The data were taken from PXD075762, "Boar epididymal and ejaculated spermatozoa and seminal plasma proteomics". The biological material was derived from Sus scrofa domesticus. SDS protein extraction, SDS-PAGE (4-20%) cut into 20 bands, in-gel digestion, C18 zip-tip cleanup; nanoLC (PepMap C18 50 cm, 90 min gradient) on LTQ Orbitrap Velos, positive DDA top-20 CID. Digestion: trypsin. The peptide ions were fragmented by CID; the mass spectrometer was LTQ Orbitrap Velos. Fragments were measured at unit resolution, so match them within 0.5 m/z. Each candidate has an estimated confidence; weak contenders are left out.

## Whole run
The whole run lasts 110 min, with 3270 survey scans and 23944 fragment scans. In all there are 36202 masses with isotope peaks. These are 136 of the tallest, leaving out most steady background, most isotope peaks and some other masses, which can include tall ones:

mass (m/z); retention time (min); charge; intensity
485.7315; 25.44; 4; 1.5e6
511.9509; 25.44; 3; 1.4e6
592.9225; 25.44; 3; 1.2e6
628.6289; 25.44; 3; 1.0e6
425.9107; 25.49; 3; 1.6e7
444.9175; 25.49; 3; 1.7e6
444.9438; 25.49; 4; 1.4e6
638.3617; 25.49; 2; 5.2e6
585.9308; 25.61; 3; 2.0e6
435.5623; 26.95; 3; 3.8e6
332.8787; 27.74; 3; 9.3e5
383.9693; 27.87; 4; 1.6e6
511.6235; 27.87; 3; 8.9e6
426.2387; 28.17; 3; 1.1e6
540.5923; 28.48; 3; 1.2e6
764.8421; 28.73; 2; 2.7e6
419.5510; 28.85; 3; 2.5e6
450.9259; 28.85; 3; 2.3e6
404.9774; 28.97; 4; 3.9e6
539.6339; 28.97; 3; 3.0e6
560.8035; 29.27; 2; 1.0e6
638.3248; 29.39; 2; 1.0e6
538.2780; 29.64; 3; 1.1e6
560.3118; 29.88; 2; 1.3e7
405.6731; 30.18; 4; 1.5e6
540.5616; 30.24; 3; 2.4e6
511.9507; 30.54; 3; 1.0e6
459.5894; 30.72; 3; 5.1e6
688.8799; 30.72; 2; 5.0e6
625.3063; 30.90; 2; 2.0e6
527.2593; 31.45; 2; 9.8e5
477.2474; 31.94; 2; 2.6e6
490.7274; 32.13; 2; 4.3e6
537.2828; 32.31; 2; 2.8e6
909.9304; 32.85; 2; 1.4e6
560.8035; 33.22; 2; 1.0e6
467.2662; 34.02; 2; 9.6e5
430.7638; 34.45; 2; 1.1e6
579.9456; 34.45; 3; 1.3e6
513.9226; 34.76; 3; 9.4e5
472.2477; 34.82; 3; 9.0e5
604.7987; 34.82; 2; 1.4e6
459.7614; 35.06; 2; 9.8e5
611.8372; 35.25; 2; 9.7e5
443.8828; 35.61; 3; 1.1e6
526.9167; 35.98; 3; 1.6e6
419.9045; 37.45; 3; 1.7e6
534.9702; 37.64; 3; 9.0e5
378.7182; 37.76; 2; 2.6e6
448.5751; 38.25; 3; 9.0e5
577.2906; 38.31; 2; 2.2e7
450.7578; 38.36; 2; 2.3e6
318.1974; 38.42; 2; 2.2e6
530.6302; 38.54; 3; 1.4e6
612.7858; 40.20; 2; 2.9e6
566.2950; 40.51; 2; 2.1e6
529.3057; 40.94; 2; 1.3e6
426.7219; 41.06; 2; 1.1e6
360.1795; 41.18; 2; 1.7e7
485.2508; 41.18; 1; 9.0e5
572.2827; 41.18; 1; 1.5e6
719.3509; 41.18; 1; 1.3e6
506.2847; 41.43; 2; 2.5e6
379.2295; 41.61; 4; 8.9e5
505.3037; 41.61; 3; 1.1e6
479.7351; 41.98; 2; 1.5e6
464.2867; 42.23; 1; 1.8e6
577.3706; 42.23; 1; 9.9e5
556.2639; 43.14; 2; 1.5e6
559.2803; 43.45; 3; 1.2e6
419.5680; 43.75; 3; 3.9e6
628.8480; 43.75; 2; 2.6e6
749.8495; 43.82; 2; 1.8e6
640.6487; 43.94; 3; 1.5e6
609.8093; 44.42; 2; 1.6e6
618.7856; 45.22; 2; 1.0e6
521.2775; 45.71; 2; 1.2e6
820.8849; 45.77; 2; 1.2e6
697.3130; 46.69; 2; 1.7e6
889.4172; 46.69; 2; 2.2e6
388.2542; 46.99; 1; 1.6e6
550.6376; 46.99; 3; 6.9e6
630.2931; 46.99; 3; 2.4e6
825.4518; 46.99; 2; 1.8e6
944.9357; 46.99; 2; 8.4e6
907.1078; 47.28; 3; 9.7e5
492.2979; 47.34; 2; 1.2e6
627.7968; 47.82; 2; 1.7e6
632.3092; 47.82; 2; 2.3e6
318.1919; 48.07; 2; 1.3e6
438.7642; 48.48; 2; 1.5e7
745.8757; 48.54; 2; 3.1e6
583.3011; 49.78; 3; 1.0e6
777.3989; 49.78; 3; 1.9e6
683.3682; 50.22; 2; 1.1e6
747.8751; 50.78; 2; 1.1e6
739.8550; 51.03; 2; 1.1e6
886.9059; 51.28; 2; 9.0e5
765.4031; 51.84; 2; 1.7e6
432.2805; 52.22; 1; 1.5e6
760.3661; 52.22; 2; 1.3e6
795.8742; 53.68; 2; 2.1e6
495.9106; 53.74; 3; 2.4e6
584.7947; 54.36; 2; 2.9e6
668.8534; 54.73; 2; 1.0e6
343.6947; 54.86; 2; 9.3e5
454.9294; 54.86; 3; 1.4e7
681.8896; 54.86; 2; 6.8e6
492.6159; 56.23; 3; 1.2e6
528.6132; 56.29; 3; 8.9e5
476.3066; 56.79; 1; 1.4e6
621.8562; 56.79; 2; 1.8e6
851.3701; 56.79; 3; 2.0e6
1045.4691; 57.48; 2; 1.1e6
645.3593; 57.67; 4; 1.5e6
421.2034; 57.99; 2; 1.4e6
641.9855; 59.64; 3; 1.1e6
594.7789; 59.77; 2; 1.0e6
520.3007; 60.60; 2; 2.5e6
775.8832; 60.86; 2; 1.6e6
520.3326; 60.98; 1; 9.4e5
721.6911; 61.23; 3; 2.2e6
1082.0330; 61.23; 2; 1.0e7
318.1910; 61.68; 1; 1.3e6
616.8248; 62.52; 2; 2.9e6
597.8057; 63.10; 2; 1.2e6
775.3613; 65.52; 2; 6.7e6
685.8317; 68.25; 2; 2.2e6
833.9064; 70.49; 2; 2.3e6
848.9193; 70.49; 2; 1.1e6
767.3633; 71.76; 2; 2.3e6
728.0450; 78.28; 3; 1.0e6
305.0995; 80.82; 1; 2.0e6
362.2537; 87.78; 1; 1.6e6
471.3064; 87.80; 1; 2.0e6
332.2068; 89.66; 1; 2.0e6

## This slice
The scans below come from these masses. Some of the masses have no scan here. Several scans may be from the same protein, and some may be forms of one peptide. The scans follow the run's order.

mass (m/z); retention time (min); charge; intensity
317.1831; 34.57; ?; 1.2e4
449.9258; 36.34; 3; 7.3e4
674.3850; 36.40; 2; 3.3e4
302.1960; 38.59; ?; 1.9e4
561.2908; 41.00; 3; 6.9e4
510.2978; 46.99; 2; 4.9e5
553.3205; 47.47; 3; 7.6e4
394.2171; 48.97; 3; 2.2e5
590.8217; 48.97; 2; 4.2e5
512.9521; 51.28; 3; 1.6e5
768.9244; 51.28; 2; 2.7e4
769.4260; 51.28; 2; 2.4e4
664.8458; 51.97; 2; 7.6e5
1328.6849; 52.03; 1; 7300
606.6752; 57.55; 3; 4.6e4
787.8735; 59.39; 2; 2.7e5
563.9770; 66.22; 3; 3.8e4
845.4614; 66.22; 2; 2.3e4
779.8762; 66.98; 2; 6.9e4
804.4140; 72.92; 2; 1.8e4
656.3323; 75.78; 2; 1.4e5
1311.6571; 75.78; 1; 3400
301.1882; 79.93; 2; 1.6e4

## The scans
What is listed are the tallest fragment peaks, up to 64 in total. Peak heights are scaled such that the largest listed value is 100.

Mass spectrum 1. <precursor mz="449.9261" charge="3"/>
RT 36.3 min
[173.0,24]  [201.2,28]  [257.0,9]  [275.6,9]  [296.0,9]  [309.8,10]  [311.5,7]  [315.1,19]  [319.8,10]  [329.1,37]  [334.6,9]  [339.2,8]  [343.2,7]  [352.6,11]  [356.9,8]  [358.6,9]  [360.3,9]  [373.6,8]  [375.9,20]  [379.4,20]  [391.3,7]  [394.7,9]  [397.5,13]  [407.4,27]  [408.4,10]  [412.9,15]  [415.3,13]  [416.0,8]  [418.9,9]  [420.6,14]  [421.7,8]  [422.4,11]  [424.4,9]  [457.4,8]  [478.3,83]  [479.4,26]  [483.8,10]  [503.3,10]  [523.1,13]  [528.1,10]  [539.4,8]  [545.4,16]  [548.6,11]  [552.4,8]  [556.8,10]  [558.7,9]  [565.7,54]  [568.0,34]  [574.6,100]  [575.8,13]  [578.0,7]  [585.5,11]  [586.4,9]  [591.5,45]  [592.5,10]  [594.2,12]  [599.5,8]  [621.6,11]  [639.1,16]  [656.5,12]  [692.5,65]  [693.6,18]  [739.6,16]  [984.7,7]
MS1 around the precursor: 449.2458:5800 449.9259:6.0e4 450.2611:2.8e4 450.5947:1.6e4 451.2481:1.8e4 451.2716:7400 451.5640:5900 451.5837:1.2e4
Interpretation: AEKQQATIAFLK, probability 99%
Ion assignments:
[173.0,24][?]  [201.2,28][b2]  [257.0,9][?]  [275.6,9][?]  [296.0,9][?]  [309.8,10][?]  [311.5,7][?]  [315.1,19][?]  [319.8,10][?]  [329.1,37][b6 2+ or b3]  [334.6,9][?]  [339.2,8][?]  [343.2,7][?]  [352.6,11][?]  [356.9,8][?]  [358.6,9][?]  [360.3,9][?]  [373.6,8][?]  [375.9,20][?]  [379.4,20][b7 2+]  [391.3,7][?]  [394.7,9][?]  [397.5,13][?]  [407.4,27][y3]  [408.4,10][y3 13C]  [412.9,15][?]  [415.3,13][?]  [416.0,8][?]  [418.9,9][?]  [420.6,14][?]  [421.7,8][?]  [422.4,11][?]  [424.4,9][?]  [457.4,8][b4]  [478.3,83][y4]  [479.4,26][y4 13C]  [483.8,10][?]  [503.3,10][?]  [523.1,13][?]  [528.1,10][?]  [539.4,8][?]  [545.4,16][?]  [548.6,11][?]  [552.4,8][?]  [556.8,10][?]  [558.7,9][?]  [565.7,54][?]  [568.0,34][?]  [574.6,100][y10 2+]  [575.8,13][?]  [578.0,7][?]  [585.5,11][b5]  [586.4,9][?]  [591.5,45][y5]  [592.5,10][y5 13C]  [594.2,12][?]  [599.5,8][?]  [621.6,11][?]  [639.1,16][y11 2+]  [656.5,12][b6]  [692.5,65][y6]  [693.6,18][y6 13C]  [739.6,16][?]  [984.7,7][?]

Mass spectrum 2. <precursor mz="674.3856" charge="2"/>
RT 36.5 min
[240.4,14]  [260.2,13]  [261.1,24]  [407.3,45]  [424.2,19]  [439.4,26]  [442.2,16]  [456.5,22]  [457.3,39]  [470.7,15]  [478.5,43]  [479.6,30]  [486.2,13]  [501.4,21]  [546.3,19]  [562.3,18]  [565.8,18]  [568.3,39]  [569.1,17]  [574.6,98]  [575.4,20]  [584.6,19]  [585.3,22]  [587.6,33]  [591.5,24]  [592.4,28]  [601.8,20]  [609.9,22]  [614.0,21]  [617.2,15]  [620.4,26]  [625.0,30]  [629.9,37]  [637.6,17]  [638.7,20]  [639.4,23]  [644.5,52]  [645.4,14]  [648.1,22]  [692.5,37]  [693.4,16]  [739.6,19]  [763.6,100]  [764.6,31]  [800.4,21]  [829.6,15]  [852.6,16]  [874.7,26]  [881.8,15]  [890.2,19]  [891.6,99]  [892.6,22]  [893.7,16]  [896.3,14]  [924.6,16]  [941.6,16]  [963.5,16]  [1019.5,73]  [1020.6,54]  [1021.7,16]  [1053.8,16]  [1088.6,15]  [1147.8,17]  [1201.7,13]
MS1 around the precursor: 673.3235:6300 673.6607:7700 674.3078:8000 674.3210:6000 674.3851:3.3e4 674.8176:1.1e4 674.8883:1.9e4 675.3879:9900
Same neutral mass as scan 1, at another charge and at about the same time. Shared peaks include scan 1's b4, b5, y3, y4, y5, y6 and y10 2+.
Interpretation: AEKQQATIAFLK, probability 99%
Ion assignments:
[240.4,14][?]  [260.2,13][y2]  [261.1,24][?]  [407.3,45][y3]  [424.2,19][?]  [439.4,26][b4-H2O]  [442.2,16][?]  [456.5,22][?]  [457.3,39][b4]  [470.7,15][?]  [478.5,43][y4]  [479.6,30][?]  [486.2,13][?]  [501.4,21][?]  [546.3,19][?]  [562.3,18][?]  [565.8,18][?]  [568.3,39][b5-NH3]  [569.1,17][b5-NH3 13C]  [574.6,98][y10 2+]  [575.4,20][?]  [584.6,19][?]  [585.3,22][b5]  [587.6,33][?]  [591.5,24][y5]  [592.4,28][?]  [601.8,20][?]  [609.9,22][?]  [614.0,21][?]  [617.2,15][?]  [620.4,26][?]  [625.0,30][?]  [629.9,37][?]  [637.6,17][?]  [638.7,20][?]  [639.4,23][b6-NH3]  [644.5,52][?]  [645.4,14][?]  [648.1,22][?]  [692.5,37][y6]  [693.4,16][y6 13C]  [739.6,19][?]  [763.6,100][y7]  [764.6,31][y7 13C]  [800.4,21][?]  [829.6,15][?]  [852.6,16][b8-H2O]  [874.7,26][?]  [881.8,15][?]  [890.2,19][?]  [891.6,99][y8]  [892.6,22][y8 13C]  [893.7,16][?]  [896.3,14][?]  [924.6,16][b9-NH3]  [941.6,16][b9]  [963.5,16][?]  [1019.5,73][y9]  [1020.6,54][y9 13C]  [1021.7,16][?]  [1053.8,16][?]  [1088.6,15][b10]  [1147.8,17][y10]  [1201.7,13][b11]

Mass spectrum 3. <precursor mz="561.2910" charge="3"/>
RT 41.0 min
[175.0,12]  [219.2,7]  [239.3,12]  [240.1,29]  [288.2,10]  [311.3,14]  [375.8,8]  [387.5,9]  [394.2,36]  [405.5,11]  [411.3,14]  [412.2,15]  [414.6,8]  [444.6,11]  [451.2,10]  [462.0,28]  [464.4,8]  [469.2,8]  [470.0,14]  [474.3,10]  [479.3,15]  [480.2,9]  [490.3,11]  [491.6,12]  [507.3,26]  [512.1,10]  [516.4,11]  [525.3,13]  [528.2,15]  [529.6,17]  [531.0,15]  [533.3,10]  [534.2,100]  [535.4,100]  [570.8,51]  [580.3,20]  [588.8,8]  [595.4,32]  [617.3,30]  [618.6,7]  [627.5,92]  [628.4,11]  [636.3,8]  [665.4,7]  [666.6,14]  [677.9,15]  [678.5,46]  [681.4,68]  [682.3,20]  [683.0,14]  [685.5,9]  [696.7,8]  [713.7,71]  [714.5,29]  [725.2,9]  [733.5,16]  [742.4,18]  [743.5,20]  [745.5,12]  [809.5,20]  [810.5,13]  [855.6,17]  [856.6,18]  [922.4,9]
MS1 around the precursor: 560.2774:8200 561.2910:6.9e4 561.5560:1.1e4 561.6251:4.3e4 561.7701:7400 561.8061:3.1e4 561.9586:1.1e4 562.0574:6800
Interpretation: QQATIAFLKTEM[+15.9949]ER, probability 99%
Ion assignments:
[175.0,12][y1]  [219.2,7][?]  [239.3,12][b2-H2O]  [240.1,29][b2-NH3]  [288.2,10][?]  [311.3,14][?]  [375.8,8][?]  [387.5,9][?]  [394.2,36][?]  [405.5,11][y6 2+]  [411.3,14][b4-H2O]  [412.2,15][b4-NH3]  [414.6,8][?]  [444.6,11][?]  [451.2,10][y3]  [462.0,28][y7 2+]  [464.4,8][?]  [469.2,8][?]  [470.0,14][?]  [474.3,10][?]  [479.3,15][?]  [480.2,9][?]  [490.3,11][?]  [491.6,12][?]  [507.3,26][?]  [512.1,10][?]  [516.4,11][?]  [525.3,13][b5-NH3]  [528.2,15][?]  [529.6,17][?]  [531.0,15][?]  [533.3,10][?]  [534.2,100][?]  [535.4,100][y8 2+]  [570.8,51][y9 2+]  [580.3,20][y4]  [588.8,8][?]  [595.4,32][b6-H2O]  [617.3,30][?]  [618.6,7][y10-H2O 2+]  [627.5,92][y10 2+]  [628.4,11][?]  [636.3,8][?]  [665.4,7][?]  [666.6,14][?]  [677.9,15][y11 2+]  [678.5,46][?]  [681.4,68][y5]  [682.3,20][y5 13C]  [683.0,14][?]  [685.5,9][?]  [696.7,8][?]  [713.7,71][y12 2+]  [714.5,29][?]  [725.2,9][?]  [733.5,16][?]  [742.4,18][?]  [743.5,20][?]  [745.5,12][?]  [809.5,20][y6]  [810.5,13][y6 13C]  [855.6,17][?]  [856.6,18][?]  [922.4,9][y7]

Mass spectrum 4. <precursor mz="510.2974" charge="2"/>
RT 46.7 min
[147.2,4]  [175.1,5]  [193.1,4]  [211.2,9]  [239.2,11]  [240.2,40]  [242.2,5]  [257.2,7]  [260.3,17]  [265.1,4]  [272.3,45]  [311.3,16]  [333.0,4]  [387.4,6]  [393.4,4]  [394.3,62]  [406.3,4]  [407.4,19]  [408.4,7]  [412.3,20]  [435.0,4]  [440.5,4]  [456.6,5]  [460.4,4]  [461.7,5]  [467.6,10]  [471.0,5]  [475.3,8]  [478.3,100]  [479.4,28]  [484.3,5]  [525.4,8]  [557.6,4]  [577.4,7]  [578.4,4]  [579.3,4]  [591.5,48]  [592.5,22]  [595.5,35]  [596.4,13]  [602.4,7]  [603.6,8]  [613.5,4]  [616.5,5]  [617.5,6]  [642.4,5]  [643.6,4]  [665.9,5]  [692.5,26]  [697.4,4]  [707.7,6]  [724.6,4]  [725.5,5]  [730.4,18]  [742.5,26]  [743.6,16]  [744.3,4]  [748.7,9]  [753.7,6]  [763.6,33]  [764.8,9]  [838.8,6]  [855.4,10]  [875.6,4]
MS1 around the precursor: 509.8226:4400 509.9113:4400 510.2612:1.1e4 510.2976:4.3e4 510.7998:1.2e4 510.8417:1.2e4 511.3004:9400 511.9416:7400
Relative to scan 1, the neutral mass is about 328.18 Da lighter. The peaks in common include scan 1's y3, y4, y5 and y6. Shifted by that mass: that scan's b5 to 257.2 (b2 here).
Interpretation: QQATIAFLK, probability 99%
Ion assignments:
[147.2,4][y1]  [175.1,5][?]  [193.1,4][?]  [211.2,9][?]  [239.2,11][b2-H2O]  [240.2,40][b2-NH3]  [242.2,5][y2-H2O]  [257.2,7][b2]  [260.3,17][y2]  [265.1,4][?]  [272.3,45][?]  [311.3,16][b3-NH3]  [333.0,4][?]  [387.4,6][?]  [393.4,4][?]  [394.3,62][?]  [406.3,4][?]  [407.4,19][y3]  [408.4,7][y3 13C]  [412.3,20][b4-NH3]  [435.0,4][?]  [440.5,4][?]  [456.6,5][?]  [460.4,4][y4-H2O]  [461.7,5][?]  [467.6,10][?]  [471.0,5][?]  [475.3,8][?]  [478.3,100][y4]  [479.4,28][y4 13C]  [484.3,5][?]  [525.4,8][b5-NH3]  [557.6,4][?]  [577.4,7][?]  [578.4,4][?]  [579.3,4][?]  [591.5,48][y5]  [592.5,22][y5 13C]  [595.5,35][b6-H2O]  [596.4,13][b6-H2O 13C]  [602.4,7][?]  [603.6,8][?]  [613.5,4][b6]  [616.5,5][?]  [617.5,6][?]  [642.4,5][?]  [643.6,4][?]  [665.9,5][?]  [692.5,26][y6]  [697.4,4][?]  [707.7,6][?]  [724.6,4][?]  [725.5,5][?]  [730.4,18][?]  [742.5,26][b7-H2O]  [743.6,16][b7-H2O 13C]  [744.3,4][?]  [748.7,9][?]  [753.7,6][?]  [763.6,33][y7]  [764.8,9][y7 13C]  [838.8,6][?]  [855.4,10][?]  [875.6,4][?]

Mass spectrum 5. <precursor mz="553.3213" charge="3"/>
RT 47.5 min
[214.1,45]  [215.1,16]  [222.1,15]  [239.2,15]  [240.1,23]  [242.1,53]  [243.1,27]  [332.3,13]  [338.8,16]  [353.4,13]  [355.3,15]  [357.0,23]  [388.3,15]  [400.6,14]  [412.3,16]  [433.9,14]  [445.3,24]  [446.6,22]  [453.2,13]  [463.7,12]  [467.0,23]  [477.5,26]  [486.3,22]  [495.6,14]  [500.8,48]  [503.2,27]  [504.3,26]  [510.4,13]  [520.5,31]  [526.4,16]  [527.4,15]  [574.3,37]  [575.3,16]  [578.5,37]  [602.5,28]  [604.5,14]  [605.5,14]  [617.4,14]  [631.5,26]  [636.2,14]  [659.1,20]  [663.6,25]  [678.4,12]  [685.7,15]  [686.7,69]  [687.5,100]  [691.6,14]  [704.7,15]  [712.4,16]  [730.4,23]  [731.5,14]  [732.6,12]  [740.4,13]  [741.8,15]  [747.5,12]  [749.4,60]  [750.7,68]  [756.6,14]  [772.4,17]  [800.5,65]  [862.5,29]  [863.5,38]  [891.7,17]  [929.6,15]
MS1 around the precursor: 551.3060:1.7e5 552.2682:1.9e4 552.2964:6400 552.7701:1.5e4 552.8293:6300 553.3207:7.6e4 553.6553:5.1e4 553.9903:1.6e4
Interpretation: SAKTDVQKLLEIGQK, probability 99%
Ion assignments:
[214.1,45][?]  [215.1,16][?]  [222.1,15][?]  [239.2,15][?]  [240.1,23][?]  [242.1,53][?]  [243.1,27][?]  [332.3,13][y3]  [338.8,16][?]  [353.4,13][?]  [355.3,15][?]  [357.0,23][?]  [388.3,15][b4]  [400.6,14][?]  [412.3,16][?]  [433.9,14][?]  [445.3,24][y4]  [446.6,22][?]  [453.2,13][?]  [463.7,12][?]  [467.0,23][?]  [477.5,26][b9-H2O 2+]  [486.3,22][b9 2+ or b5-NH3]  [495.6,14][?]  [500.8,48][y13 3+]  [503.2,27][b5]  [504.3,26][?]  [510.4,13][?]  [520.5,31][?]  [526.4,16][?]  [527.4,15][?]  [574.3,37][y5]  [575.3,16][y5 13C]  [578.5,37][y10 2+]  [602.5,28][?]  [604.5,14][?]  [605.5,14][?]  [617.4,14][?]  [631.5,26][?]  [636.2,14][?]  [659.1,20][?]  [663.6,25][?]  [678.4,12][?]  [685.7,15][?]  [686.7,69][y12 2+]  [687.5,100][y6]  [691.6,14][?]  [704.7,15][?]  [712.4,16][b7-H2O]  [730.4,23][b7]  [731.5,14][b7 13C]  [732.6,12][?]  [740.4,13][?]  [741.8,15][?]  [747.5,12][?]  [749.4,60][?]  [750.7,68][y13 2+]  [756.6,14][b14 2+]  [772.4,17][?]  [800.5,65][y7]  [862.5,29][?]  [863.5,38][?]  [891.7,17][?]  [929.6,15][?]

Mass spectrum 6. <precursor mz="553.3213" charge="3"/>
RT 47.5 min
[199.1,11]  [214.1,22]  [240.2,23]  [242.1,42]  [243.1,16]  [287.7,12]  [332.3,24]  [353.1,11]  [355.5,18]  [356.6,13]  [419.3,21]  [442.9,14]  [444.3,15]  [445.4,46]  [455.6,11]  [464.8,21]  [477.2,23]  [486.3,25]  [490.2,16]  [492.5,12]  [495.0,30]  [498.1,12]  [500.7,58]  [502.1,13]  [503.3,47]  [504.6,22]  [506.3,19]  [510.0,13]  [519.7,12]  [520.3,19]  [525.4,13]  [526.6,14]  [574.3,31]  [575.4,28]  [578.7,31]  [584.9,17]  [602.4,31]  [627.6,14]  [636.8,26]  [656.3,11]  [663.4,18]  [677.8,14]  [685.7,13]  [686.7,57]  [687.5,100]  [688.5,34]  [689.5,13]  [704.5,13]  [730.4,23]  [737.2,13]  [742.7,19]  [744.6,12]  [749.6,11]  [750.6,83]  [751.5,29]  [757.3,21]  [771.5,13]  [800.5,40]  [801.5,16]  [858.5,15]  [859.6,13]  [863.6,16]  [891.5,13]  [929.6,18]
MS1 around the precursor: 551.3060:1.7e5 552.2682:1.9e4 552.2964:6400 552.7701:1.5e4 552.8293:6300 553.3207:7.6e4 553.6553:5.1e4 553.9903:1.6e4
Same precursor as scan 5 and at about the same time. Recurring here: scan 5's y4, y5, y6, y7, y10 2+, y12 2+, y13 2+ and y13 3+.
Interpretation: SAKTDVQKLLEIGQK, probability 99%
Ion assignments:
[199.1,11][?]  [214.1,22][?]  [240.2,23][?]  [242.1,42][?]  [243.1,16][?]  [287.7,12][?]  [332.3,24][y3]  [353.1,11][?]  [355.5,18][?]  [356.6,13][?]  [419.3,21][?]  [442.9,14][?]  [444.3,15][?]  [445.4,46][y4]  [455.6,11][?]  [464.8,21][y8 2+]  [477.2,23][?]  [486.3,25][b9 2+ or b5-NH3]  [490.2,16][?]  [492.5,12][?]  [495.0,30][?]  [498.1,12][?]  [500.7,58][y13 3+]  [502.1,13][?]  [503.3,47][b5]  [504.6,22][?]  [506.3,19][?]  [510.0,13][?]  [519.7,12][?]  [520.3,19][?]  [525.4,13][?]  [526.6,14][?]  [574.3,31][y5]  [575.4,28][?]  [578.7,31][y10 2+]  [584.9,17][?]  [602.4,31][b6]  [627.6,14][?]  [636.8,26][?]  [656.3,11][?]  [663.4,18][?]  [677.8,14][?]  [685.7,13][?]  [686.7,57][y12 2+]  [687.5,100][y6]  [688.5,34][y6 13C]  [689.5,13][?]  [704.5,13][?]  [730.4,23][b7]  [737.2,13][?]  [742.7,19][?]  [744.6,12][?]  [749.6,11][?]  [750.6,83][y13 2+]  [751.5,29][?]  [757.3,21][?]  [771.5,13][?]  [800.5,40][y7]  [801.5,16][y7 13C]  [858.5,15][b8]  [859.6,13][?]  [863.6,16][?]  [891.5,13][?]  [929.6,18][?]

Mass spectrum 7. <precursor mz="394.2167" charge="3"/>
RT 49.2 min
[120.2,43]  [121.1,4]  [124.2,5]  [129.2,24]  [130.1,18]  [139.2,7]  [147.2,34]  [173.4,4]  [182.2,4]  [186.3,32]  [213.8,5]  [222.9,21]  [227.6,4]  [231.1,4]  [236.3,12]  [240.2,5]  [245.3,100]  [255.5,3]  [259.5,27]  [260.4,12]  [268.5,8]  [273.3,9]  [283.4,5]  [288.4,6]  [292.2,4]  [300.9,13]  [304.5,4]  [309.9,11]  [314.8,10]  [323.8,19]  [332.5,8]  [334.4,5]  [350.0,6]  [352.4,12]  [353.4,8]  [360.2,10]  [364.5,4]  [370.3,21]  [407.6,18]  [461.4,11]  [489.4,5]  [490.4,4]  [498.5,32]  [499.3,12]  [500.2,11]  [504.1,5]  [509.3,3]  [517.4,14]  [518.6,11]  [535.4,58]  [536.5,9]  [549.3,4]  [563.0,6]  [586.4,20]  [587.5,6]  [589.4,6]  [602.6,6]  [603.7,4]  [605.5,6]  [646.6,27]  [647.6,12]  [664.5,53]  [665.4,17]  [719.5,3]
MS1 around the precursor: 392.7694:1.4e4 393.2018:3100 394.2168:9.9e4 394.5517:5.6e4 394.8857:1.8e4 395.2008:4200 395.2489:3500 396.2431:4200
Interpretation: GKSPFEQFLK, probability 99%
Ion assignments:
[120.2,43][immonium F]  [121.1,4][?]  [124.2,5][?]  [129.2,24][y1-H2O]  [130.1,18][?]  [139.2,7][?]  [147.2,34][y1]  [173.4,4][?]  [182.2,4][?]  [186.3,32][b2]  [213.8,5][?]  [222.9,21][?]  [227.6,4][?]  [231.1,4][?]  [236.3,12][?]  [240.2,5][?]  [245.3,100][a3]  [255.5,3][?]  [259.5,27][b5 2+]  [260.4,12][?]  [268.5,8][?]  [273.3,9][b3]  [283.4,5][?]  [288.4,6][?]  [292.2,4][?]  [300.9,13][?]  [304.5,4][?]  [309.9,11][?]  [314.8,10][b6-H2O 2+]  [323.8,19][b6 2+ or y5-H2O 2+]  [332.5,8][?]  [334.4,5][?]  [350.0,6][?]  [352.4,12][b4-H2O]  [353.4,8][?]  [360.2,10][?]  [364.5,4][?]  [370.3,21][b4]  [407.6,18][?]  [461.4,11][b8 2+]  [489.4,5][?]  [490.4,4][?]  [498.5,32][y8 2+]  [499.3,12][?]  [500.2,11][?]  [504.1,5][?]  [509.3,3][?]  [517.4,14][b5]  [518.6,11][?]  [535.4,58][y4]  [536.5,9][y4 13C]  [549.3,4][?]  [563.0,6][?]  [586.4,20][?]  [587.5,6][?]  [589.4,6][?]  [602.6,6][?]  [603.7,4][?]  [605.5,6][?]  [646.6,27][?]  [647.6,12][?]  [664.5,53][y5]  [665.4,17][y5 13C]  [719.5,3][?]

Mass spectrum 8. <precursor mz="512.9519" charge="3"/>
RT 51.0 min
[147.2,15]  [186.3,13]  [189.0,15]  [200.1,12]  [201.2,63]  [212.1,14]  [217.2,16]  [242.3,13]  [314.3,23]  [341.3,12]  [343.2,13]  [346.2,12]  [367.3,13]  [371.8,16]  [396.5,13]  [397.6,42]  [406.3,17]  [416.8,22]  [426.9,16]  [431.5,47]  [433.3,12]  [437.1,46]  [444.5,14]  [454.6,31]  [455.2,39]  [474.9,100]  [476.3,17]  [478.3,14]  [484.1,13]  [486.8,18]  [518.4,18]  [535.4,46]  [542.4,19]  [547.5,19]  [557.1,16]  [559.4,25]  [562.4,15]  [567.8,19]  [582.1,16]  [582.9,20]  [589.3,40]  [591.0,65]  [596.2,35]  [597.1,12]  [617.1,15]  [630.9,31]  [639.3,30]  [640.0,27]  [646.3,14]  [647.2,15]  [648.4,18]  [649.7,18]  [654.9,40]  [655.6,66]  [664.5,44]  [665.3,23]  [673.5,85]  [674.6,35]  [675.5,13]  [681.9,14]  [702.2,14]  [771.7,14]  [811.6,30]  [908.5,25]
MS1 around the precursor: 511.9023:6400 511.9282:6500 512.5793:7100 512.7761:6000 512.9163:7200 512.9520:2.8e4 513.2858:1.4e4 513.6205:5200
Against scan 7, this peptide measures about 356.21 Da heavier. The peaks in common include scan 7's y1, y4 and y5. Moved by the same mass, divided by the ion's charge: that scan's b2 to 542.4 (b5 here), b8 2+ to 639.3 (b11 2+ here).
Interpretation: DLKGKSPFEQFLK, probability 99%
Ion assignments:
[147.2,15][y1]  [186.3,13][?]  [189.0,15][?]  [200.1,12][?]  [201.2,63][a2]  [212.1,14][?]  [217.2,16][?]  [242.3,13][y2-H2O]  [314.3,23][?]  [341.3,12][?]  [343.2,13][?]  [346.2,12][?]  [367.3,13][?]  [371.8,16][?]  [396.5,13][?]  [397.6,42][?]  [406.3,17][y6 2+]  [416.8,22][?]  [426.9,16][?]  [431.5,47][?]  [433.3,12][?]  [437.1,46][y11 3+ or b8 2+]  [444.5,14][?]  [454.6,31][?]  [455.2,39][y7 2+]  [474.9,100][y12 3+]  [476.3,17][?]  [478.3,14][?]  [484.1,13][?]  [486.8,18][?]  [518.4,18][y4-NH3]  [535.4,46][y4]  [542.4,19][b5]  [547.5,19][?]  [557.1,16][?]  [559.4,25][?]  [562.4,15][y9 2+]  [567.8,19][?]  [582.1,16][?]  [582.9,20][?]  [589.3,40][?]  [591.0,65][y10 2+]  [596.2,35][?]  [597.1,12][?]  [617.1,15][?]  [630.9,31][?]  [639.3,30][b11 2+]  [640.0,27][?]  [646.3,14][?]  [647.2,15][?]  [648.4,18][?]  [649.7,18][?]  [654.9,40][y11 2+]  [655.6,66][?]  [664.5,44][y5]  [665.3,23][y5 13C]  [673.5,85][?]  [674.6,35][?]  [675.5,13][?]  [681.9,14][?]  [702.2,14][?]  [771.7,14][?]  [811.6,30][y6]  [908.5,25][y7]

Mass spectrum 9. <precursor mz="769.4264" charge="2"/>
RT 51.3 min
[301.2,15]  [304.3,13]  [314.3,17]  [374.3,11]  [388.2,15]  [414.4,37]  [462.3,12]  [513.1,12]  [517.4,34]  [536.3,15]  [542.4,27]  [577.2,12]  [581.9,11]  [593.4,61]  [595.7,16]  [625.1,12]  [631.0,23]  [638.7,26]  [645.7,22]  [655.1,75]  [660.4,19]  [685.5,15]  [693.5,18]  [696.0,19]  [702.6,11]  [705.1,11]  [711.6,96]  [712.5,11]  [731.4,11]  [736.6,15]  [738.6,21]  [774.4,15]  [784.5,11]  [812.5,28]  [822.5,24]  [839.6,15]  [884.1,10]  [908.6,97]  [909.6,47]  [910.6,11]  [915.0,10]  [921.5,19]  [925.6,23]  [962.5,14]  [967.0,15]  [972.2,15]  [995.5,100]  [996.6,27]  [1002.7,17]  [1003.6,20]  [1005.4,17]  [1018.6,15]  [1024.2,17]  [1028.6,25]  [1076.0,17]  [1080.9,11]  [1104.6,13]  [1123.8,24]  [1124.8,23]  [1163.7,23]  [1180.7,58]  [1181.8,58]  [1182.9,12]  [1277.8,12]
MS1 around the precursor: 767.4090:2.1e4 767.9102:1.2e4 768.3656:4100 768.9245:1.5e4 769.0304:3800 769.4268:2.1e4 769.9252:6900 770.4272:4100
Interpretation: DLKGKSPFEQFLK at M+1, probability 99%
Ion assignments:
[301.2,15][?]  [304.3,13][?]  [314.3,17][?]  [374.3,11][?]  [388.2,15][?]  [414.4,37][b4]  [462.3,12][?]  [513.1,12][?]  [517.4,34][y4-H2O]  [536.3,15][?]  [542.4,27][b5]  [577.2,12][?]  [581.9,11][?]  [593.4,61][?]  [595.7,16][?]  [625.1,12][?]  [631.0,23][?]  [638.7,26][?]  [645.7,22][?]  [655.1,75][y11 2+]  [660.4,19][?]  [685.5,15][?]  [693.5,18][?]  [696.0,19][?]  [702.6,11][?]  [705.1,11][?]  [711.6,96][y12 2+]  [712.5,11][?]  [731.4,11][?]  [736.6,15][?]  [738.6,21][?]  [774.4,15][?]  [784.5,11][?]  [812.5,28][?]  [822.5,24][?]  [839.6,15][?]  [884.1,10][?]  [908.6,97][y7]  [909.6,47][y7 13C]  [910.6,11][?]  [915.0,10][?]  [921.5,19][?]  [925.6,23][?]  [962.5,14][?]  [967.0,15][?]  [972.2,15][?]  [995.5,100][y8]  [996.6,27][y8 13C]  [1002.7,17][b9]  [1003.6,20][?]  [1005.4,17][?]  [1018.6,15][?]  [1024.2,17][?]  [1028.6,25][?]  [1076.0,17][?]  [1080.9,11][?]  [1104.6,13][?]  [1123.8,24][y9]  [1124.8,23][?]  [1163.7,23][y10-NH3]  [1180.7,58][y10]  [1181.8,58][?]  [1182.9,12][?]  [1277.8,12][b11]

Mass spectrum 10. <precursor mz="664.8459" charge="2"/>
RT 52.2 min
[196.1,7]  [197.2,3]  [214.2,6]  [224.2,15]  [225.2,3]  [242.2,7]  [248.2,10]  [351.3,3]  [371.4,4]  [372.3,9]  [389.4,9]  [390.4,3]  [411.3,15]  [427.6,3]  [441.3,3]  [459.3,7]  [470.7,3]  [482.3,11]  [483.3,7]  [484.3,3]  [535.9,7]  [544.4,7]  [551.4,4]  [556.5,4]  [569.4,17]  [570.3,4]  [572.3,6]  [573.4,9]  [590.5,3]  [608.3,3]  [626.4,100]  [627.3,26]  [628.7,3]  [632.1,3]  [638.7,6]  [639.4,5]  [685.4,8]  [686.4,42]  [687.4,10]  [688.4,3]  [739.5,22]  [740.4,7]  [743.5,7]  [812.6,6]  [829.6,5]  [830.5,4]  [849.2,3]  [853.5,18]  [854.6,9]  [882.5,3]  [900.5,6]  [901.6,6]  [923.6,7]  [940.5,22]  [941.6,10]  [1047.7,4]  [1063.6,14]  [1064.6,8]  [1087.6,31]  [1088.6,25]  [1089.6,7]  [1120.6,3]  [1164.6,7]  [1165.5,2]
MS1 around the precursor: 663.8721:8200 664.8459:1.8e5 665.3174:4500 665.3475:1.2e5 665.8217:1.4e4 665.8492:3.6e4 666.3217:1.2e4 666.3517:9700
Interpretation: QLFSNLGSAYTK, probability 99%
Ion assignments:
[196.1,7][?]  [197.2,3][?]  [214.2,6][a2]  [224.2,15][b2-H2O]  [225.2,3][?]  [242.2,7][b2]  [248.2,10][y2]  [351.3,3][?]  [371.4,4][b3-H2O]  [372.3,9][b3-NH3]  [389.4,9][b3]  [390.4,3][b3 13C]  [411.3,15][y3]  [427.6,3][?]  [441.3,3][?]  [459.3,7][b4-NH3]  [470.7,3][?]  [482.3,11][y4]  [483.3,7][?]  [484.3,3][?]  [535.9,7][?]  [544.4,7][y10 2+]  [551.4,4][y5-H2O]  [556.5,4][?]  [569.4,17][y5]  [570.3,4][y5 13C]  [572.3,6][b5-H2O]  [573.4,9][b5-NH3]  [590.5,3][b5]  [608.3,3][?]  [626.4,100][y6]  [627.3,26][y6 13C]  [628.7,3][?]  [632.1,3][?]  [638.7,6][?]  [639.4,5][?]  [685.4,8][b6-H2O]  [686.4,42][b6-NH3]  [687.4,10][b6-NH3 13C]  [688.4,3][?]  [739.5,22][y7]  [740.4,7][y7 13C]  [743.5,7][b7-NH3]  [812.6,6][?]  [829.6,5][b8-H2O]  [830.5,4][?]  [849.2,3][?]  [853.5,18][y8]  [854.6,9][y8 13C]  [882.5,3][?]  [900.5,6][b9-H2O]  [901.6,6][b9-NH3]  [923.6,7][y9-NH3]  [940.5,22][y9]  [941.6,10][y9 13C]  [1047.7,4][?]  [1063.6,14][b10-H2O]  [1064.6,8][?]  [1087.6,31][y10]  [1088.6,25][y10 13C]  [1089.6,7][?]  [1120.6,3][?]  [1164.6,7][b11-H2O]  [1165.5,2][?]

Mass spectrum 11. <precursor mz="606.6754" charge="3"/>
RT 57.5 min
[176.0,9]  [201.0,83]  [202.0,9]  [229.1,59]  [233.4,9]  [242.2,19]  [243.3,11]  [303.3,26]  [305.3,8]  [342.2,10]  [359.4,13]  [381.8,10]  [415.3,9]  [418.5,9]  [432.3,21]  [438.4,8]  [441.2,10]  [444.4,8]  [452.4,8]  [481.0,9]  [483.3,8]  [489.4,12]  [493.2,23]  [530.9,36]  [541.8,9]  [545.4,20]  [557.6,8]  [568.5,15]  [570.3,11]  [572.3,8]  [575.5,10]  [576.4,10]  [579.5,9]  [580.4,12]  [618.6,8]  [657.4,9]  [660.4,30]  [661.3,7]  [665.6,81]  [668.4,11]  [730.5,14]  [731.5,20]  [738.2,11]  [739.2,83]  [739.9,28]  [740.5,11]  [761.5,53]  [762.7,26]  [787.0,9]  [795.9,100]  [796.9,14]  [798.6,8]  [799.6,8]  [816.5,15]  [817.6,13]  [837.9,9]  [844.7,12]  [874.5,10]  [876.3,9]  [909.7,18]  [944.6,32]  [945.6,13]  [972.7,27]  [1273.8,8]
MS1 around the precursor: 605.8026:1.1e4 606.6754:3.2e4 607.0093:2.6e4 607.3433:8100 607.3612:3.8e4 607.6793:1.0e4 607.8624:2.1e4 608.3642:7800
Interpretation: DLLFKAQQLTDLERK, probability 99%
Ion assignments:
[176.0,9][?]  [201.0,83][a2]  [202.0,9][?]  [229.1,59][b2]  [233.4,9][?]  [242.2,19][?]  [243.3,11][?]  [303.3,26][y2]  [305.3,8][?]  [342.2,10][b3]  [359.4,13][?]  [381.8,10][?]  [415.3,9][y3-NH3]  [418.5,9][?]  [432.3,21][y3]  [438.4,8][?]  [441.2,10][?]  [444.4,8][?]  [452.4,8][?]  [481.0,9][?]  [483.3,8][?]  [489.4,12][b4]  [493.2,23][?]  [530.9,36][y13 3+]  [541.8,9][?]  [545.4,20][y4]  [557.6,8][?]  [568.5,15][?]  [570.3,11][?]  [572.3,8][?]  [575.5,10][?]  [576.4,10][?]  [579.5,9][?]  [580.4,12][?]  [618.6,8][?]  [657.4,9][?]  [660.4,30][y5]  [661.3,7][y5 13C]  [665.6,81][y11 2+]  [668.4,11][?]  [730.5,14][?]  [731.5,20][?]  [738.2,11][?]  [739.2,83][y12 2+]  [739.9,28][?]  [740.5,11][?]  [761.5,53][y6]  [762.7,26][y6 13C]  [787.0,9][?]  [795.9,100][y13 2+]  [796.9,14][?]  [798.6,8][b7-H2O]  [799.6,8][?]  [816.5,15][b7]  [817.6,13][?]  [837.9,9][?]  [844.7,12][?]  [874.5,10][y7]  [876.3,9][?]  [909.7,18][?]  [944.6,32][b8]  [945.6,13][b8 13C]  [972.7,27][?]  [1273.8,8][b11]

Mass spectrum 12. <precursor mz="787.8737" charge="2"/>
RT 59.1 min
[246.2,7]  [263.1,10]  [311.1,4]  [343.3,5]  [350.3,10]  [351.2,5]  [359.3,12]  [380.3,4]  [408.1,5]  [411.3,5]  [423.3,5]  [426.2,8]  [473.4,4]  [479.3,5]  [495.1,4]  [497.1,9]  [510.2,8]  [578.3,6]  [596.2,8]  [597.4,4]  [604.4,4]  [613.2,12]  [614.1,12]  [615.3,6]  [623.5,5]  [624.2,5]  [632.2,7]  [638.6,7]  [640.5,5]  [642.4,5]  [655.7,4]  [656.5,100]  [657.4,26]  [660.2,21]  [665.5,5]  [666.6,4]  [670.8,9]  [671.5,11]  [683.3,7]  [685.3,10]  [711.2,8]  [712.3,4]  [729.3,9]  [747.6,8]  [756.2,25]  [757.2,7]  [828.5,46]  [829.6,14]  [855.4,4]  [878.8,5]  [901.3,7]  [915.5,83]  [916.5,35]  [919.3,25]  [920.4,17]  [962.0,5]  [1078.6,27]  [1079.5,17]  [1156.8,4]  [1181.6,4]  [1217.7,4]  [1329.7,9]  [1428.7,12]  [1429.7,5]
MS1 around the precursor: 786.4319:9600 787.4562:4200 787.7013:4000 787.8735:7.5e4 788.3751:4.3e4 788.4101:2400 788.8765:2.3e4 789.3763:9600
Interpretation: SFDM[+15.9949]YSGDPSLLVK, probability 99%
Ion assignments:
[246.2,7][y2]  [263.1,10][?]  [311.1,4][?]  [343.3,5][?]  [350.3,10][b3]  [351.2,5][?]  [359.3,12][y3]  [380.3,4][?]  [408.1,5][?]  [411.3,5][?]  [423.3,5][?]  [426.2,8][?]  [473.4,4][?]  [479.3,5][b4-H2O]  [495.1,4][?]  [497.1,9][b4]  [510.2,8][?]  [578.3,6][?]  [596.2,8][?]  [597.4,4][?]  [604.4,4][?]  [613.2,12][y11 2+]  [614.1,12][?]  [615.3,6][?]  [623.5,5][?]  [624.2,5][?]  [632.2,7][a5]  [638.6,7][?]  [640.5,5][?]  [642.4,5][b5-H2O]  [655.7,4][?]  [656.5,100][y6]  [657.4,26][y6 13C]  [660.2,21][b5]  [665.5,5][?]  [666.6,4][?]  [670.8,9][y12 2+]  [671.5,11][?]  [683.3,7][?]  [685.3,10][?]  [711.2,8][?]  [712.3,4][?]  [729.3,9][b6-H2O]  [747.6,8][?]  [756.2,25][?]  [757.2,7][?]  [828.5,46][y8]  [829.6,14][y8 13C]  [855.4,4][?]  [878.8,5][?]  [901.3,7][b8-H2O]  [915.5,83][y9]  [916.5,35][y9 13C]  [919.3,25][b8]  [920.4,17][b8 13C]  [962.0,5][?]  [1078.6,27][y10]  [1079.5,17][y10 13C]  [1156.8,4][?]  [1181.6,4][?]  [1217.7,4][?]  [1329.7,9][b12]  [1428.7,12][b13]  [1429.7,5][b13 13C]

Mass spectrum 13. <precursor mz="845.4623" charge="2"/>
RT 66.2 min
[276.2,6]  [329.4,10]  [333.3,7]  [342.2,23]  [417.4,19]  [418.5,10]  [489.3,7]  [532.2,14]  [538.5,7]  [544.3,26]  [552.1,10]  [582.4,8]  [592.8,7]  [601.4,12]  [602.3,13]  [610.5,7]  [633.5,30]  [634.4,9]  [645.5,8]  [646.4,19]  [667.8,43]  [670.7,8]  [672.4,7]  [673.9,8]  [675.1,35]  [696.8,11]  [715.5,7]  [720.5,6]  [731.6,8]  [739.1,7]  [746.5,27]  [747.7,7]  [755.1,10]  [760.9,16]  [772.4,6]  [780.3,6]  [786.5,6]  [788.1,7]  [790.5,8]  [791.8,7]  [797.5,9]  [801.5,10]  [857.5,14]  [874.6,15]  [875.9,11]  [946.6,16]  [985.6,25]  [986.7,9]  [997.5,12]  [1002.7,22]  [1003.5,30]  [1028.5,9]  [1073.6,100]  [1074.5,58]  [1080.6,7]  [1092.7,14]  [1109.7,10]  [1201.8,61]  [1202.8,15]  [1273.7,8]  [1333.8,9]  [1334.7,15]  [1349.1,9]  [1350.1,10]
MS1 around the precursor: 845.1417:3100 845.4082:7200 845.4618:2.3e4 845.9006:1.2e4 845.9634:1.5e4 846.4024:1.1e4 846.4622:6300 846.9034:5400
Relative to scan 11, the neutral mass is about 128.09 Da lighter. Recurring here: scan 11's b3, b4 and b11. Moved by the same mass, divided by the ion's charge: that scan's y4 to 417.4 (y3 here), y5 to 532.2 (y4 here), y6 to 633.5 (y5 here), y7 to 746.5 (y6 here), y11 2+ to 601.4 (y10 2+ here).
Interpretation: DLLFKAQQLTDLER, probability 99%
Ion assignments:
[276.2,6][?]  [329.4,10][?]  [333.3,7][?]  [342.2,23][b3]  [417.4,19][y3]  [418.5,10][?]  [489.3,7][b4]  [532.2,14][y4]  [538.5,7][?]  [544.3,26][?]  [552.1,10][?]  [582.4,8][?]  [592.8,7][?]  [601.4,12][y10 2+]  [602.3,13][?]  [610.5,7][?]  [633.5,30][y5]  [634.4,9][y5 13C]  [645.5,8][?]  [646.4,19][?]  [667.8,43][?]  [670.7,8][?]  [672.4,7][?]  [673.9,8][?]  [675.1,35][y11 2+]  [696.8,11][?]  [715.5,7][?]  [720.5,6][?]  [731.6,8][y12 2+]  [739.1,7][?]  [746.5,27][y6]  [747.7,7][?]  [755.1,10][?]  [760.9,16][?]  [772.4,6][?]  [780.3,6][?]  [786.5,6][?]  [788.1,7][y13 2+]  [790.5,8][?]  [791.8,7][?]  [797.5,9][?]  [801.5,10][?]  [857.5,14][y7-NH3]  [874.6,15][y7]  [875.9,11][?]  [946.6,16][?]  [985.6,25][y8-NH3]  [986.7,9][y8-NH3 13C]  [997.5,12][?]  [1002.7,22][y8]  [1003.5,30][?]  [1028.5,9][?]  [1073.6,100][y9]  [1074.5,58][y9 13C]  [1080.6,7][?]  [1092.7,14][?]  [1109.7,10][?]  [1201.8,61][y10]  [1202.8,15][y10 13C]  [1273.7,8][b11]  [1333.8,9][?]  [1334.7,15][?]  [1349.1,9][?]  [1350.1,10][?]

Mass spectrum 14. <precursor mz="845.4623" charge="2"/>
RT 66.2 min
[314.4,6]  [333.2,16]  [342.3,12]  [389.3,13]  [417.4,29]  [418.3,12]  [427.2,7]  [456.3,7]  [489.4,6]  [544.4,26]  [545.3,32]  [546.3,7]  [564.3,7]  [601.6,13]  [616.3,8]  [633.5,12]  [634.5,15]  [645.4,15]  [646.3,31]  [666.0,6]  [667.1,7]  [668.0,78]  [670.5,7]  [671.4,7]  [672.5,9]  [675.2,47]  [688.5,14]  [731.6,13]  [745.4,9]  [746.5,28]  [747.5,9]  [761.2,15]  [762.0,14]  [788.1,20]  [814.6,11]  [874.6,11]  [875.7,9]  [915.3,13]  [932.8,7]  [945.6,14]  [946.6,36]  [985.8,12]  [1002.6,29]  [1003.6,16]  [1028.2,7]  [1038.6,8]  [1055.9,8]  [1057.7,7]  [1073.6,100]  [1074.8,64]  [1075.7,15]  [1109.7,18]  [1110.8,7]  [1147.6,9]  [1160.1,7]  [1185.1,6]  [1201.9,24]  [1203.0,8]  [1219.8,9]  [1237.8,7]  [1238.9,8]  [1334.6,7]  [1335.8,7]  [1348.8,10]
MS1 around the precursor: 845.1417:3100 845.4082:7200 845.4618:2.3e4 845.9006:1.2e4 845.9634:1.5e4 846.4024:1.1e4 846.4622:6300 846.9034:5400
The same precursor as scan 13 and at about the same time. Recurring here: that scan's y6, y7, y8, y9, y10 2+, y11 2+, y12 2+ and y13 2+.
Interpretation: DLLFKAQQLTDLER, probability 99%
Ion assignments:
[314.4,6][?]  [333.2,16][?]  [342.3,12][b3]  [389.3,13][?]  [417.4,29][y3]  [418.3,12][?]  [427.2,7][?]  [456.3,7][?]  [489.4,6][b4]  [544.4,26][?]  [545.3,32][?]  [546.3,7][?]  [564.3,7][?]  [601.6,13][y10 2+]  [616.3,8][y5-NH3]  [633.5,12][y5]  [634.5,15][?]  [645.4,15][?]  [646.3,31][?]  [666.0,6][y11-H2O 2+]  [667.1,7][?]  [668.0,78][?]  [670.5,7][b6-H2O]  [671.4,7][?]  [672.5,9][?]  [675.2,47][y11 2+]  [688.5,14][b6]  [731.6,13][y12 2+]  [745.4,9][?]  [746.5,28][y6]  [747.5,9][y6 13C]  [761.2,15][?]  [762.0,14][?]  [788.1,20][y13 2+]  [814.6,11][?]  [874.6,11][y7]  [875.7,9][?]  [915.3,13][?]  [932.8,7][?]  [945.6,14][?]  [946.6,36][?]  [985.8,12][?]  [1002.6,29][y8]  [1003.6,16][y8 13C]  [1028.2,7][?]  [1038.6,8][?]  [1055.9,8][?]  [1057.7,7][b9]  [1073.6,100][y9]  [1074.8,64][y9 13C]  [1075.7,15][?]  [1109.7,18][?]  [1110.8,7][?]  [1147.6,9][?]  [1160.1,7][?]  [1185.1,6][?]  [1201.9,24][?]  [1203.0,8][?]  [1219.8,9][?]  [1237.8,7][?]  [1238.9,8][?]  [1334.6,7][?]  [1335.8,7][?]  [1348.8,10][y11]

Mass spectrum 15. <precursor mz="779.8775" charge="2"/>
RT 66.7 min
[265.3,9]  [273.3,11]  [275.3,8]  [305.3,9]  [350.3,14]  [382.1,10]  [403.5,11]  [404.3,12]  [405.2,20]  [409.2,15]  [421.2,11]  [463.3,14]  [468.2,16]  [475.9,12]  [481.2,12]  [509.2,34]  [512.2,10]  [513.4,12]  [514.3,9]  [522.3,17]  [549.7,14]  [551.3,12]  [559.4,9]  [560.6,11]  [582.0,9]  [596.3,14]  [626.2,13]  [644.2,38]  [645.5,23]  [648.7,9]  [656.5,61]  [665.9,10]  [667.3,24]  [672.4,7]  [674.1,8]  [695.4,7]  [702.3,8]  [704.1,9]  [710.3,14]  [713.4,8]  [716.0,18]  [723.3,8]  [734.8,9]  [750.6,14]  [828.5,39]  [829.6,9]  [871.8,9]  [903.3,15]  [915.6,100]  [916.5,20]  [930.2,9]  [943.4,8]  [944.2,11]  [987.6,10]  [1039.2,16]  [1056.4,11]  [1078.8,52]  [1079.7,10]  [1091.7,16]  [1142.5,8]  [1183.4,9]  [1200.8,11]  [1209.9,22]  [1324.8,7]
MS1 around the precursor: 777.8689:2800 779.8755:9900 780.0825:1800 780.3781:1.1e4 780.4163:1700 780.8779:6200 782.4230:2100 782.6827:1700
Compared with scan 12, the neutral mass is about 15.99 Da lighter. The peaks in common include scan 12's b3, y6, y8, y9 and y10. Moved by the same mass: that scan's b4 to 481.2, b5 to 644.2, b8 to 903.3.
Interpretation: SFDMYSGDPSLLVK, probability 99%
Ion assignments:
[265.3,9][?]  [273.3,11][?]  [275.3,8][?]  [305.3,9][?]  [350.3,14][b3]  [382.1,10][?]  [403.5,11][?]  [404.3,12][?]  [405.2,20][?]  [409.2,15][?]  [421.2,11][?]  [463.3,14][b4-H2O]  [468.2,16][?]  [475.9,12][?]  [481.2,12][b4]  [509.2,34][?]  [512.2,10][?]  [513.4,12][?]  [514.3,9][?]  [522.3,17][?]  [549.7,14][?]  [551.3,12][?]  [559.4,9][y5]  [560.6,11][?]  [582.0,9][?]  [596.3,14][?]  [626.2,13][b5-H2O]  [644.2,38][b5]  [645.5,23][?]  [648.7,9][?]  [656.5,61][y6]  [665.9,10][?]  [667.3,24][?]  [672.4,7][?]  [674.1,8][?]  [695.4,7][?]  [702.3,8][?]  [704.1,9][?]  [710.3,14][?]  [713.4,8][b6-H2O]  [716.0,18][?]  [723.3,8][?]  [734.8,9][?]  [750.6,14][?]  [828.5,39][y8]  [829.6,9][y8 13C]  [871.8,9][?]  [903.3,15][b8]  [915.6,100][y9]  [916.5,20][y9 13C]  [930.2,9][?]  [943.4,8][?]  [944.2,11][?]  [987.6,10][?]  [1039.2,16][?]  [1056.4,11][?]  [1078.8,52][y10]  [1079.7,10][y10 13C]  [1091.7,16][?]  [1142.5,8][?]  [1183.4,9][?]  [1200.8,11][?]  [1209.9,22][y11]  [1324.8,7][y12]

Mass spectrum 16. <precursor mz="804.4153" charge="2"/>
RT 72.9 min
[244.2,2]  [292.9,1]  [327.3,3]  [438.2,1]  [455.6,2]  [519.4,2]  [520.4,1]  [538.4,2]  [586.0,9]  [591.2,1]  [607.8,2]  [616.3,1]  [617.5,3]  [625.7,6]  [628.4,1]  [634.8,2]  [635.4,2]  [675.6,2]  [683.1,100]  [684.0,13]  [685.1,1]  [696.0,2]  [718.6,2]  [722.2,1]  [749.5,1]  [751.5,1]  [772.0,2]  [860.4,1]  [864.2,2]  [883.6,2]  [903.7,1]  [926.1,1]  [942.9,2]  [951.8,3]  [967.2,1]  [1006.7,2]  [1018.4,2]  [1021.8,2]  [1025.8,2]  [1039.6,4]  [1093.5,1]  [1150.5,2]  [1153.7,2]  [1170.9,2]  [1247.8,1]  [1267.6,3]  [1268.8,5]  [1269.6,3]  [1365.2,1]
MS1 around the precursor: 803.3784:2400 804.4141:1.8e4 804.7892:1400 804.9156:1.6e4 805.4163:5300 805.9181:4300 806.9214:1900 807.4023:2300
Interpretation: DQPPPPLNFFKPNP, probability 99%
Ion assignments:
[244.2,2][b2]  [292.9,1][?]  [327.3,3][y3]  [438.2,1][?]  [455.6,2][?]  [519.4,2][?]  [520.4,1][?]  [538.4,2][?]  [586.0,9][y10 2+]  [591.2,1][?]  [607.8,2][?]  [616.3,1][?]  [617.5,3][?]  [625.7,6][?]  [628.4,1][?]  [634.8,2][?]  [635.4,2][?]  [675.6,2][?]  [683.1,100][y12 2+]  [684.0,13][?]  [685.1,1][?]  [696.0,2][?]  [718.6,2][?]  [722.2,1][?]  [749.5,1][?]  [751.5,1][?]  [772.0,2][?]  [860.4,1][?]  [864.2,2][?]  [883.6,2][?]  [903.7,1][?]  [926.1,1][?]  [942.9,2][?]  [951.8,3][?]  [967.2,1][?]  [1006.7,2][?]  [1018.4,2][?]  [1021.8,2][?]  [1025.8,2][?]  [1039.6,4][?]  [1093.5,1][?]  [1150.5,2][?]  [1153.7,2][?]  [1170.9,2][y10]  [1247.8,1][?]  [1267.6,3][y11]  [1268.8,5][?]  [1269.6,3][?]  [1365.2,1][?]

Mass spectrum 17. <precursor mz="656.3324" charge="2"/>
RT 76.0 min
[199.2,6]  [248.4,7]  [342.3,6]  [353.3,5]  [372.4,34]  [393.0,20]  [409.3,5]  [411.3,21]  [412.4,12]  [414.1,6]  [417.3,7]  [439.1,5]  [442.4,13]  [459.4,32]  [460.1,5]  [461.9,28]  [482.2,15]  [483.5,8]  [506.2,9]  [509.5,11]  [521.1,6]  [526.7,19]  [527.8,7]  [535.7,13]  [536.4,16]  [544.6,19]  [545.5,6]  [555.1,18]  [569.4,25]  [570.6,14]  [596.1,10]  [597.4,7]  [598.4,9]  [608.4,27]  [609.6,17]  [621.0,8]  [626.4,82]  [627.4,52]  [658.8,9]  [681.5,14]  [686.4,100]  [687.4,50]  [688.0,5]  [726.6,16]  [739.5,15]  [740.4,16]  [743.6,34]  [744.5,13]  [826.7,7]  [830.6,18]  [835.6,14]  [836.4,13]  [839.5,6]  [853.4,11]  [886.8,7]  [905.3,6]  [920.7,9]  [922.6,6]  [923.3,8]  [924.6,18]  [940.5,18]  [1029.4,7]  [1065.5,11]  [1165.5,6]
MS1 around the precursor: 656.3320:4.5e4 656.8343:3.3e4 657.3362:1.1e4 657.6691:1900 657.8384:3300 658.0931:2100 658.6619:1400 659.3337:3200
Against scan 10, the neutral mass is about 17.03 Da lighter. Recurring here: scan 10's y3, y4, y5, y6, y7, y8, y9 and y10 2+. Shifted by that mass: scan 10's b3 to 372.4.
Interpretation: [-17.0265]-QLFSNLGSAYTK, probability 99%
Ion assignments:
[199.2,6][?]  [248.4,7][y2]  [342.3,6][?]  [353.3,5][?]  [372.4,34][b3]  [393.0,20][?]  [409.3,5][?]  [411.3,21][y3]  [412.4,12][?]  [414.1,6][?]  [417.3,7][?]  [439.1,5][?]  [442.4,13][b4-NH3]  [459.4,32][b4]  [460.1,5][?]  [461.9,28][?]  [482.2,15][y4]  [483.5,8][?]  [506.2,9][?]  [509.5,11][?]  [521.1,6][?]  [526.7,19][?]  [527.8,7][?]  [535.7,13][?]  [536.4,16][?]  [544.6,19][y10 2+]  [545.5,6][?]  [555.1,18][?]  [569.4,25][y5]  [570.6,14][?]  [596.1,10][?]  [597.4,7][?]  [598.4,9][?]  [608.4,27][y6-H2O]  [609.6,17][?]  [621.0,8][?]  [626.4,82][y6]  [627.4,52][?]  [658.8,9][?]  [681.5,14][?]  [686.4,100][b6]  [687.4,50][b6 13C]  [688.0,5][?]  [726.6,16][b7-NH3]  [739.5,15][y7]  [740.4,16][?]  [743.6,34][b7]  [744.5,13][b7 13C]  [826.7,7][?]  [830.6,18][b8]  [835.6,14][y8-H2O]  [836.4,13][?]  [839.5,6][?]  [853.4,11][y8]  [886.8,7][?]  [905.3,6][?]  [920.7,9][?]  [922.6,6][y9-H2O]  [923.3,8][?]  [924.6,18][?]  [940.5,18][y9]  [1029.4,7][?]  [1065.5,11][?]  [1165.5,6][b11]

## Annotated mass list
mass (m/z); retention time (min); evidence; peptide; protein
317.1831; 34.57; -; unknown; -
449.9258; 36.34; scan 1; AEKQQATIAFLK; LUZP2
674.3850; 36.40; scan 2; AEKQQATIAFLK; LUZP2
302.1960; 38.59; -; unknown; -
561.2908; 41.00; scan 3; QQATIAFLKTEM[+15.9949]ER; LUZP2
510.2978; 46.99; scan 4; QQATIAFLK; LUZP2
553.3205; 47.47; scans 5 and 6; SAKTDVQKLLEIGQK; LUZP2
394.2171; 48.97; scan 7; GKSPFEQFLK; FAM3D
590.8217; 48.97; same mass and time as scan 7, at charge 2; GKSPFEQFLK; FAM3D
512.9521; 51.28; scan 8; DLKGKSPFEQFLK; FAM3D
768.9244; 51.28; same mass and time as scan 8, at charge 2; DLKGKSPFEQFLK; FAM3D
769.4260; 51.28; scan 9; DLKGKSPFEQFLK at M+1; FAM3D
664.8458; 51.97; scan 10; QLFSNLGSAYTK; FAM3D
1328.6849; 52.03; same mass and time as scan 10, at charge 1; QLFSNLGSAYTK; FAM3D
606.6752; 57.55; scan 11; DLLFKAQQLTDLERK; LUZP2
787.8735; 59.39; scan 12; SFDM[+15.9949]YSGDPSLLVK; FAM3D
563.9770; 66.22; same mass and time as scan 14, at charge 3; DLLFKAQQLTDLER; LUZP2
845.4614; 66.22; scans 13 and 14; DLLFKAQQLTDLER; LUZP2
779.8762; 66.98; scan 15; SFDMYSGDPSLLVK; FAM3D
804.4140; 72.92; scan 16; DQPPPPLNFFKPNP; LUZP2
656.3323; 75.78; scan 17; [-17.0265]-QLFSNLGSAYTK; FAM3D
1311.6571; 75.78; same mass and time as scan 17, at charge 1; [-17.0265]-QLFSNLGSAYTK; FAM3D
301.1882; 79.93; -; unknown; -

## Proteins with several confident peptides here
- Scans 1, 2, 3, 4, 5, 6, 11, 13, 14 and 16: 7 peptides of Leucine zipper protein 2 (LUZP2, A0A8D0WZU1). These scans cover residues 68-82, 105-121, 170-184 and 220-233 of its 344 residues.
- Scans 7, 8, 9, 10, 12, 15 and 17: 4 peptides of Actin-associated protein FAM107A (FAM3D, A0A5G2R7E3). These scans cover residues 117-130, 159-170 and 185-197 of its 359 residues.